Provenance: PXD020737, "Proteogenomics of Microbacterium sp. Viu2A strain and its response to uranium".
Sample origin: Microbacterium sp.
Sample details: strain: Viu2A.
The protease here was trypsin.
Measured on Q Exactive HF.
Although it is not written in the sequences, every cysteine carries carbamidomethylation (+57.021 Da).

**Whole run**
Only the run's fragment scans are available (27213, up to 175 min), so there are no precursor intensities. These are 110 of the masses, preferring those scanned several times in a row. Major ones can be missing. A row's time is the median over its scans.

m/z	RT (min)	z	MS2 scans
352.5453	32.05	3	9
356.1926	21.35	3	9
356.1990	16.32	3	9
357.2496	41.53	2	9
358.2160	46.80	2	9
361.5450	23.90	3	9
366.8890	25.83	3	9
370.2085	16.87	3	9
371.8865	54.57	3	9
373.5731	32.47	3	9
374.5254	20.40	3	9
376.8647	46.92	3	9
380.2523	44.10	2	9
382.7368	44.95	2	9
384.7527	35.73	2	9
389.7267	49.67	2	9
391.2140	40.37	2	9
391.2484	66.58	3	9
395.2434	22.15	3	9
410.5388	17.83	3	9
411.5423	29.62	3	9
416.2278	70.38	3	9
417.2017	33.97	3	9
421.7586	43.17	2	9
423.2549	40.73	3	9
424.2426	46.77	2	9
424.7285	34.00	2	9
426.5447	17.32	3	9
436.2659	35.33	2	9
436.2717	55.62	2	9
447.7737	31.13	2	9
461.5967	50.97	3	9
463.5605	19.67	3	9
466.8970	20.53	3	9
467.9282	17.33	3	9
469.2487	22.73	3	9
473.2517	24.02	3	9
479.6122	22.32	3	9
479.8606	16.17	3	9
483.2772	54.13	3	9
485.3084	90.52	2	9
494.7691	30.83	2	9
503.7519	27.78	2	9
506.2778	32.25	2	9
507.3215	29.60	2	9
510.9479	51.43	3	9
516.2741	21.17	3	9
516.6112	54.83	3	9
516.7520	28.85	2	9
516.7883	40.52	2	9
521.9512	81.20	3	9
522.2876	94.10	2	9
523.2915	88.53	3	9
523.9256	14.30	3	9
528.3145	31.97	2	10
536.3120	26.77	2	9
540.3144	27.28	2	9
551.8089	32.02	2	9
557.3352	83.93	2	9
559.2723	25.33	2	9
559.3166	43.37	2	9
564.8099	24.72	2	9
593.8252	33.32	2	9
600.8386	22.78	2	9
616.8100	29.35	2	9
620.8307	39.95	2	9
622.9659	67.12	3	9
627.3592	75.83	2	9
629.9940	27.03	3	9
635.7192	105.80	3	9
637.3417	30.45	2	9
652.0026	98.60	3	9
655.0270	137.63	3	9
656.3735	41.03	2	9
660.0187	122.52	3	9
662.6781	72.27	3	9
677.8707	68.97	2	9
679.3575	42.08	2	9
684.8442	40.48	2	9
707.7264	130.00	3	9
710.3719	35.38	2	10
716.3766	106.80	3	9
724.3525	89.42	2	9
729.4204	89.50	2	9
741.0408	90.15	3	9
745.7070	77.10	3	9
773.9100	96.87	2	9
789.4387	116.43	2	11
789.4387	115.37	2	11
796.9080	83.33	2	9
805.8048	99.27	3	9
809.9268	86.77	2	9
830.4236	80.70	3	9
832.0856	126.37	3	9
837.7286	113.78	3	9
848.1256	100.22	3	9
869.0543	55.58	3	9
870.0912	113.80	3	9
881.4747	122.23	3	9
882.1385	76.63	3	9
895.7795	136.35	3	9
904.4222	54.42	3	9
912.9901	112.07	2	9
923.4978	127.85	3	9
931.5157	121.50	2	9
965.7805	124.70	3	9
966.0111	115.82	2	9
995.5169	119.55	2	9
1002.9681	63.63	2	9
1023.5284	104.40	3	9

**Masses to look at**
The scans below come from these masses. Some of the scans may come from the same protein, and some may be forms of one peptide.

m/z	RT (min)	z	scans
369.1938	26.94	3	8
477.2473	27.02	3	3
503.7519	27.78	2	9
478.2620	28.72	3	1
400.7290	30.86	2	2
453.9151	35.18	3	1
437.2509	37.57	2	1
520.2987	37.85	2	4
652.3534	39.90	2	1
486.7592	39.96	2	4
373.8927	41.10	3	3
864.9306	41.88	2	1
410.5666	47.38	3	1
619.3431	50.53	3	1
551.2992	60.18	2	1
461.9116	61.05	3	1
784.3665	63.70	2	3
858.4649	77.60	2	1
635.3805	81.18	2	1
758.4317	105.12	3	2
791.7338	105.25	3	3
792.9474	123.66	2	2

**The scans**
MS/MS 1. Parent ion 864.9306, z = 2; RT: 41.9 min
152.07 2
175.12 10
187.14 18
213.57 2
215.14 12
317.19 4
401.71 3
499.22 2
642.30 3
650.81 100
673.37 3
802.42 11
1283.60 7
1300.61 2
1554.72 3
Best candidate: TLVDPNATDEAREAAR (probable, 90%)
Protein: Small ribosomal subunit protein uS14 (rpsN, A0A147F112, Microbacterium testaceum)
Peak labels: 650.81 is y12^2, 187.14 is a2, 215.14 is b2, 802.42 is y7, 175.12 is y1, 1283.60 is b12, 317.19 is y3, 642.30 is y12-NH3^2, 673.37 is y6, 1554.72 is b15, 1300.61 is y12, 499.22 is int. PNATD

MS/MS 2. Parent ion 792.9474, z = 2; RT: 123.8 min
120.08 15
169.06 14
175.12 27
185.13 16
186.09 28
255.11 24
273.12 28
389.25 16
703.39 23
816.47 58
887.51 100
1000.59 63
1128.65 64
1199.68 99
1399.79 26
Best candidate: GQSLAQLALQWTLR (confident, 99%)
Protein: L-glyceraldehyde 3-phosphate reductase (mgrA, A0ACD4B2X3, Microbacterium maritypicum)
Peak labels: 887.51 is y7, 1199.68 is y10, 1128.65 is y9, 1000.59 is y8, 816.47 is y6, 273.12 is b3, 186.09 is b2, 175.12 is y1, 1399.79 is y12, 255.11 is b3-H2O, 703.39 is y5, 185.13 is int. LA, 389.25 is y3, 169.06 is b2-NH3

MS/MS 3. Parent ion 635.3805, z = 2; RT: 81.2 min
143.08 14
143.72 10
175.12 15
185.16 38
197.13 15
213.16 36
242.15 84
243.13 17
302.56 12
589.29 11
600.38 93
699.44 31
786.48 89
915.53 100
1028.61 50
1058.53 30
Best candidate: AAVLESVGGVVLR (confident, 99%)
Protein: 5-oxoprolinase/urea amidolyase family protein (F6W70_11615, A0AAD3ZY50, Microbacterium maritypicum)
Peak labels: 915.53 is y9, 600.38 is y6, 786.48 is y8, 242.15 is b3, 1028.61 is y10, 185.16 is int. VL-CO, 213.16 is int. VL, 243.13 is int. LE, 175.12 is y1, 143.08 is b2

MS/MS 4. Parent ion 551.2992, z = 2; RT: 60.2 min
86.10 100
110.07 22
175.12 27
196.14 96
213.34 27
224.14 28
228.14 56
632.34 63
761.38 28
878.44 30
Best candidate: LNLETGLADR (probable, 90%)
Protein: Electron transfer flavoprotein subunit beta (fixA, A0A4Y4BAF0, Microbacterium maritypicum)
Peak labels: 86.10 is imm(L/I), 632.34 is y6, 228.14 is b2, 761.38 is y7, 175.12 is y1

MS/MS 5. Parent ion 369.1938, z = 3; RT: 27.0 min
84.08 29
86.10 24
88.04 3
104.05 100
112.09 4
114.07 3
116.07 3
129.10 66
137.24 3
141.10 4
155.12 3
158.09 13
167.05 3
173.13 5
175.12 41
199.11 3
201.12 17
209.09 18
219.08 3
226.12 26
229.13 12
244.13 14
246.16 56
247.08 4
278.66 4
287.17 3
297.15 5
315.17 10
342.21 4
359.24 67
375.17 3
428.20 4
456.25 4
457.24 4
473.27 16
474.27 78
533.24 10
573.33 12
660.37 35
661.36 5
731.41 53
Best candidate: MDKASVDLAR (confident, 99%)
Protein: Type 1 glutamine amidotransferase (NMQ05_13820, A0ACD4B430, Microbacterium maritypicum)
Peak labels: 104.05 is imm(M), 474.27 is y4, 359.24 is y3, 246.16 is y2, 731.41 is y7, 175.12 is y1, 660.37 is y6, 84.08 is imm(K-NH3), 86.10 is imm(L/I), 244.13 is int. DK, 158.09 is y1-NH3, 229.13 is y2-NH3, 573.33 is y5, 315.17 is int. DKA, 533.24 is b5, 428.20 is b4-H2O, 457.24 is y4-NH3, 456.25 is y4-H2O, 247.08 is b2, 342.21 is y3-NH3, 278.66 is y5-NH3^2, 112.09 is imm(R-NH3), 88.04 is imm(D), 375.17 is b3, 219.08 is a2, 287.17 is y5^2

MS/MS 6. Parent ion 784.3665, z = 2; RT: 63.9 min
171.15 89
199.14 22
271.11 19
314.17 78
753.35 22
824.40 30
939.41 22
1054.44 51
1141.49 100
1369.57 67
Best candidate: VVDLSDDASASGFER (confident, 99%)
Protein: UPF0256 protein (MLI01_14770, A0A4Y4B787, Microbacterium maritypicum)
Peak labels: 1141.49 is y11, 171.15 is a2, 314.17 is b3, 1369.57 is y13, 1054.44 is y10, 824.40 is y8, 753.35 is y7, 939.41 is y9, 199.14 is b2

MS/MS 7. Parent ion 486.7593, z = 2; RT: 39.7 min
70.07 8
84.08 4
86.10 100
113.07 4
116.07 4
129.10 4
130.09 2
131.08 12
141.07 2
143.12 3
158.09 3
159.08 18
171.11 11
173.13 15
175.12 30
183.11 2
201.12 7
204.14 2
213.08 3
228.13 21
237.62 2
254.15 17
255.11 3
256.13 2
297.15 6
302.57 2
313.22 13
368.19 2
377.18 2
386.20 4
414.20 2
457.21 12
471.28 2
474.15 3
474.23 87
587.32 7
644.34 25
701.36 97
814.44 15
Best candidate: SALEVNPSR (unlikely, 30%)
Protein: WXG100 family type VII secretion target (NMQ05_02570, A0ACD4B783, Microbacterium maritypicum), if the peptide is right
Peak labels: 86.10 is imm(L/I), 701.36 is y6, 175.12 is y1, 159.08 is b2, 254.15 is b3-H2O, 814.44 is y7, 131.08 is a2, 70.07 is imm(P), 158.09 is y1-NH3, 141.07 is b2-H2O

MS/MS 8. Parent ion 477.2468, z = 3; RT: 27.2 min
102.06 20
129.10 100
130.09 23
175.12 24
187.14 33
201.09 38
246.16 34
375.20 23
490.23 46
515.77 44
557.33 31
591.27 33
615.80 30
Best candidate: KTLVDPNATDEAR (confident, 99%)
Protein: Small ribosomal subunit protein uS14 (rpsN, A0A147F112, Microbacterium testaceum)
Peak labels: 490.23 is y4, 246.16 is y2, 591.27 is y5, 557.33 is b5, 175.12 is y1, 375.20 is y3, 102.06 is imm(E)

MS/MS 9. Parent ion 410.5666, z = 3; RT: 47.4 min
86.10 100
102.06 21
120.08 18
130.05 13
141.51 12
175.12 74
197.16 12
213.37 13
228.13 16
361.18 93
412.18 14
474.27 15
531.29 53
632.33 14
Best candidate: KLNLETGLADR (confident, 99%)
Protein: Electron transfer flavoprotein subunit beta (fixA, A0A4Y4BAF0, Microbacterium maritypicum)
Peak labels: 86.10 is imm(L/I), 361.18 is y3, 175.12 is y1, 531.29 is y5, 102.06 is imm(E), 228.13 is int. LN, 474.27 is y4, 632.33 is y6

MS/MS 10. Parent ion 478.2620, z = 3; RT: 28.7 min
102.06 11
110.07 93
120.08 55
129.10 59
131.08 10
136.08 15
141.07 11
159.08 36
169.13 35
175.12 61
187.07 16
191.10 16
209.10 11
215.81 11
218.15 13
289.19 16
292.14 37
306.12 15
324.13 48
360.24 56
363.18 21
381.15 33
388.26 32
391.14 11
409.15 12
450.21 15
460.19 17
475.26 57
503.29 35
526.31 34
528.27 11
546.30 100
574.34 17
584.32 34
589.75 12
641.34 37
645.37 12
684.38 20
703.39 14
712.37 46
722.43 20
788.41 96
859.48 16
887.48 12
Best candidate: AGARVEFGVADGKR (probable, 85%)
Protein: Cold shock domain-containing protein (NMQ05_13510, A0ACD4B3U5, Microbacterium maritypicum)
Peak labels: 546.30 is y5, 788.41 is b8, 175.12 is y1, 475.26 is y4, 360.24 is y3, 120.08 is imm(F), 584.32 is b6, 684.38 is y7-H2O, 859.48 is a9, 645.37 is y6, 887.48 is b9, 102.06 is imm(E), 528.27 is b11-H2O^2
Another precursor seems to contribute: LRDAAGGAPVTLHR [z=3] - 526.31 is y4, 641.34 is b7, 712.37 is b8, 722.43 is y6

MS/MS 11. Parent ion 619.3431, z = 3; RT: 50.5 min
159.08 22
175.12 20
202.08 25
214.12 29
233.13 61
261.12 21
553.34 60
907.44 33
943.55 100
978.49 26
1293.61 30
Best candidate: SATGQAIGGVAPVGHPAPLR (possible, 60%)
Protein: YbaK/EbsC family protein (F6W70_07125, A0AAD4A034, Microbacterium maritypicum), if the peptide is right
Peak labels: 943.55 is y9, 553.34 is y5, 214.12 is int. GGV, 159.08 is b2, 175.12 is y1

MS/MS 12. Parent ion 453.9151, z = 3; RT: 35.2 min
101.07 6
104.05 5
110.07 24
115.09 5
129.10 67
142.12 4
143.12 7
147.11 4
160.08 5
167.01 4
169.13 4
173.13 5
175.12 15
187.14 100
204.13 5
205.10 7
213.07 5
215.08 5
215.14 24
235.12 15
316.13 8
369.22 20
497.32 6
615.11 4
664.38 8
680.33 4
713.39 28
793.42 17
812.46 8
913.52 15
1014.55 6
Best candidate: TIMTTVSEKPPR (confident, 99%)
Protein: Electron transfer flavoprotein subunit beta (fixA, A0A4Y4BAF0, Microbacterium maritypicum)
Peak labels: 187.14 is a2, 713.39 is y6, 215.14 is b2, 369.22 is y3, 175.12 is y1, 913.52 is y8, 812.46 is y7, 497.32 is y4, 1014.55 is y9, 104.05 is imm(M)

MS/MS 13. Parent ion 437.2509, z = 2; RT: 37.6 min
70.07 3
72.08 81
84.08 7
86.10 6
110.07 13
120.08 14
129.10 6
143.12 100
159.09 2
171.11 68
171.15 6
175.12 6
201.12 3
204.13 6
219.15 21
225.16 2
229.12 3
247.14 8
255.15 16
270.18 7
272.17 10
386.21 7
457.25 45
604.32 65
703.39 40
Best candidate: no reliable match

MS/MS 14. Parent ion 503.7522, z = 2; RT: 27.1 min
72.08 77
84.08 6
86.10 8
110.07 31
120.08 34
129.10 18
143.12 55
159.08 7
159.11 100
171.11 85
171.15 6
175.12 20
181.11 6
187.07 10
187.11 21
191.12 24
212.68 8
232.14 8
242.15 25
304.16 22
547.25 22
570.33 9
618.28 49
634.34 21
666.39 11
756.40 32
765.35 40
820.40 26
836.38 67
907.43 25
Best candidate: VAAFANEER (confident, 99%)
Protein: Glutamine-hydrolyzing GMP synthase (guaA, A0ACD4B9A3, Microbacterium maritypicum)
Peak labels: 171.11 is b2, 72.08 is imm(V), 836.38 is y7, 143.12 is a2, 618.28 is y5, 765.35 is y6, 120.08 is imm(F), 907.43 is y8, 242.15 is b3, 547.25 is y4, 304.16 is y2, 175.12 is y1

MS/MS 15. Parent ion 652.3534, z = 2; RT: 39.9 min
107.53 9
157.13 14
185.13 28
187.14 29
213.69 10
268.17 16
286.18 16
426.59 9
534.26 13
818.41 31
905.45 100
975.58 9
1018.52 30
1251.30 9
Best candidate: ALTISGQVSQGSR (probable, 90%)
Protein: AAA family ATPase (F6W70_07340, A0AAD3X4P7, Microbacterium maritypicum)
Peak labels: 905.45 is y9, 818.41 is y8, 1018.52 is y10, 185.13 is b2, 286.18 is b3, 268.17 is b3-H2O, 157.13 is a2, 534.26 is y5

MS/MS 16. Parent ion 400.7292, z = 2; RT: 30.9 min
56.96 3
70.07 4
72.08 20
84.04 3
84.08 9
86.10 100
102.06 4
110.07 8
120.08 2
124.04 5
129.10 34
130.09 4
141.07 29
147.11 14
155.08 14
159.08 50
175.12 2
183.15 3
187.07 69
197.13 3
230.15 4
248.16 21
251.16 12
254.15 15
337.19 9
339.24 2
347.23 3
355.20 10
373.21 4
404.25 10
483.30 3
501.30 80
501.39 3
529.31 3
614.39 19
Best candidate: GELPGVTK (confident, 99%)
Protein: Small ribosomal subunit protein uS14 (rpsN, A0A147F112, Microbacterium testaceum)
Peak labels: 86.10 is imm(L/I), 501.30 is y5, 187.07 is b2, 159.08 is a2, 129.10 is y1-H2O, 248.16 is y2, 72.08 is imm(V), 614.39 is y6, 254.15 is int. PGV, 147.11 is y1, 155.08 is int. PG, 251.16 is y5^2, 404.25 is y4, 355.20 is int. PGVT, 84.08 is imm(K-NH3), 70.07 is imm(P), 130.09 is y1-NH3, 230.15 is y2-H2O, 102.06 is imm(E), 347.23 is y3, 483.30 is y5-H2O, 84.04 is imm(E-H2O)

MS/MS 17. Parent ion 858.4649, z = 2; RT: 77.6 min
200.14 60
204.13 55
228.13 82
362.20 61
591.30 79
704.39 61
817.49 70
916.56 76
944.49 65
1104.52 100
Best candidate: INAGETDVVLLGATGTGK (probable, 90%)
Protein: UvrABC system protein B (uvrB, A0A4Y4B2Z3, Microbacterium maritypicum)
Peak labels: 228.13 is b2, 591.30 is y7, 916.56 is y10, 817.49 is y9, 362.20 is y4, 704.39 is y8, 200.14 is a2, 204.13 is y2

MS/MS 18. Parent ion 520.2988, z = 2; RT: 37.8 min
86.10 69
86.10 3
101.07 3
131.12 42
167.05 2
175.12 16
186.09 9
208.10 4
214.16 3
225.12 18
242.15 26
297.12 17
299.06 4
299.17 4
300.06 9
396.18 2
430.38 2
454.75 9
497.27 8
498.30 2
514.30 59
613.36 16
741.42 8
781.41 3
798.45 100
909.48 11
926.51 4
Best candidate: LQGQVPLER (confident, 99%)
Protein: 5-oxoprolinase/urea amidolyase family protein (F6W70_11615, A0AAD3ZY50, Microbacterium maritypicum)
Peak labels: 798.45 is y7, 86.10 is imm(L/I), 514.30 is y4, 242.15 is b2, 225.12 is b2-NH3, 175.12 is y1, 613.36 is y5, 909.48 is y8-NH3, 454.75 is y8-H2O^2, 186.09 is int. QG, 741.42 is y6, 497.27 is y4-NH3, 299.17 is b3, 926.51 is y8, 101.07 is imm(Q), 214.16 is a2, 781.41 is y7-NH3

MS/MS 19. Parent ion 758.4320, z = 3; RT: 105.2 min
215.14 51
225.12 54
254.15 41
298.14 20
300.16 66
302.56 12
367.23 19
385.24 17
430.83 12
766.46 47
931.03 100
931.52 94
Best candidate: ELGIPEAIVGRQPFPGPGLGIR (possible, 45%); ELGLPEAIVGRQPFPGPGLGIR (unlikely, 15%)
Leucine and isoleucine cannot be told apart here.
Protein: Glutamine-hydrolyzing GMP synthase (guaA, A0ACD4B9A3, Microbacterium maritypicum), if the peptide is right
Peak labels (best match): 931.03 is y18^2, 300.16 is b3, 225.12 is b2-H2O, 215.14 is a2, 766.46 is y8, 298.14 is int. PEA

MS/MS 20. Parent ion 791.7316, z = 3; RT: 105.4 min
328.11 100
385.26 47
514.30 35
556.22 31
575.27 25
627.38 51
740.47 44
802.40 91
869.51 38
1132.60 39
Best candidate: SHHNVGGLPDDLDFELIEPLR (probable, 90%)
Protein: Glutamine-hydrolyzing GMP synthase (guaA, A0ACD4B9A3, Microbacterium maritypicum)
Peak labels: 328.11 is int. PDD, 802.40 is b8, 627.38 is y5, 385.26 is y3, 740.47 is y6, 869.51 is y7, 514.30 is y4, 556.22 is int. PDDLD, 575.27 is b5

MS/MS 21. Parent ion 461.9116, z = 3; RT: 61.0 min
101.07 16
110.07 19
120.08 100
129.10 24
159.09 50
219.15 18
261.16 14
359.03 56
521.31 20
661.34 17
Best candidate: TRFQQMAFLNK (probable, 90%)
Protein: DNA gyrase subunit B (gyrB, A0A4Y4B511, Microbacterium maritypicum)
Peak labels: 120.08 is imm(F), 129.10 is y1-H2O, 521.31 is y4, 661.34 is b5, 101.07 is imm(Q), 261.16 is y2

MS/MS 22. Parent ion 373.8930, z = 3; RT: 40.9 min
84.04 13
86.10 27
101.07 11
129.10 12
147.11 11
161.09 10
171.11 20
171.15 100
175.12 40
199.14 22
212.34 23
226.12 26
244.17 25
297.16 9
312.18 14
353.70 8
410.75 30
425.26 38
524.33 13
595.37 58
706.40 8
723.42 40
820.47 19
Best candidate: VVTPQAVLHR (confident, 99%)
Protein: Guanylate kinase (gmk, A0ACD4BBA9, Microbacterium maritypicum)
Peak labels: 171.15 is a2, 595.37 is y5, 723.42 is y6, 175.12 is y1, 425.26 is y3, 410.75 is y7^2, 86.10 is imm(L/I), 226.12 is int. PQ, 199.14 is b2, 171.11 is int. AV, 312.18 is y2, 84.04 is imm(Q-NH3), 524.33 is y4, 101.07 is imm(Q), 353.70 is y6-NH3^2, 706.40 is y6-NH3

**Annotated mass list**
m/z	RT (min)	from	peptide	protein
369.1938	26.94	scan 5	MDKASVDLAR	Type 1 glutamine amidotransferase (A0ACD4B430)
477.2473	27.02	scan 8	KTLVDPNATDEAR	rpsN
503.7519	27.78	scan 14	VAAFANEER	guaA
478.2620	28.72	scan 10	AGARVEFGVADGKR	Cold shock domain-containing protein (A0ACD4B3U5)
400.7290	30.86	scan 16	GELPGVTK	rpsN
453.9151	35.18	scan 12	TIMTTVSEKPPR	fixA
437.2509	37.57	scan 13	no label	-
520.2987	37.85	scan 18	LQGQVPLER	5-oxoprolinase/urea amidolyase family protein (A0AAD3ZY50)
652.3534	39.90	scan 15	ALTISGQVSQGSR	AAA family ATPase (A0AAD3X4P7)
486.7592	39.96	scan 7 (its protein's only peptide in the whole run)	SALEVNPSR (only a guess)	WXG100 family type VII secretion target (A0ACD4B783), if the peptide is right (rests on one peptide)
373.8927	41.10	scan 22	VVTPQAVLHR	gmk
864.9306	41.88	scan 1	TLVDPNATDEAREAAR	rpsN
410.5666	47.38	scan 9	KLNLETGLADR	fixA
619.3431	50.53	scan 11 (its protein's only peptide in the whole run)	SATGQAIGGVAPVGHPAPLR (uncertain)	YbaK/EbsC family protein (A0AAD4A034), if the peptide is right (rests on one peptide)
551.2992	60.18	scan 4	LNLETGLADR	fixA
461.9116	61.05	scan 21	TRFQQMAFLNK	gyrB
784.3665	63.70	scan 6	VVDLSDDASASGFER	UPF0256 protein (A0A4Y4B787)
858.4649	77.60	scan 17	INAGETDVVLLGATGTGK	uvrB
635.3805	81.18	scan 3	AAVLESVGGVVLR	5-oxoprolinase/urea amidolyase family protein (A0AAD3ZY50)
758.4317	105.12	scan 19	ELGIPEAIVGRQPFPGPGLGIR (only a guess)	guaA, if the peptide is right
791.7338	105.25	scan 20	SHHNVGGLPDDLDFELIEPLR	guaA
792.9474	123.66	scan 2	GQSLAQLALQWTLR	mgrA

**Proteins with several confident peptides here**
- Scans 1, 8 and 16: 3 peptides of Small ribosomal subunit protein uS14 (rpsN, A0A147F112, Microbacterium testaceum). These scans cover residues 29-45 and 91-98 of its 101 residues.
- Scans 3 and 18: 2 peptides of 5-oxoprolinase/urea amidolyase family protein (F6W70_11615, A0AAD3ZY50, Microbacterium maritypicum). These scans cover residues 297-309 and 463-471 of its 539 residues.
- Scans 4, 9 and 12: 3 peptides of Electron transfer flavoprotein subunit beta (fixA, A0A4Y4BAF0, Microbacterium maritypicum). These scans cover residues 18-28 and 221-232 of its 258 residues.
- Scans 14 and 20: 2 peptides of Glutamine-hydrolyzing GMP synthase (guaA, A0ACD4B9A3, Microbacterium maritypicum). These scans cover residues 160-168 and 359-379 of its 528 residues. Scan 19 may belong here too.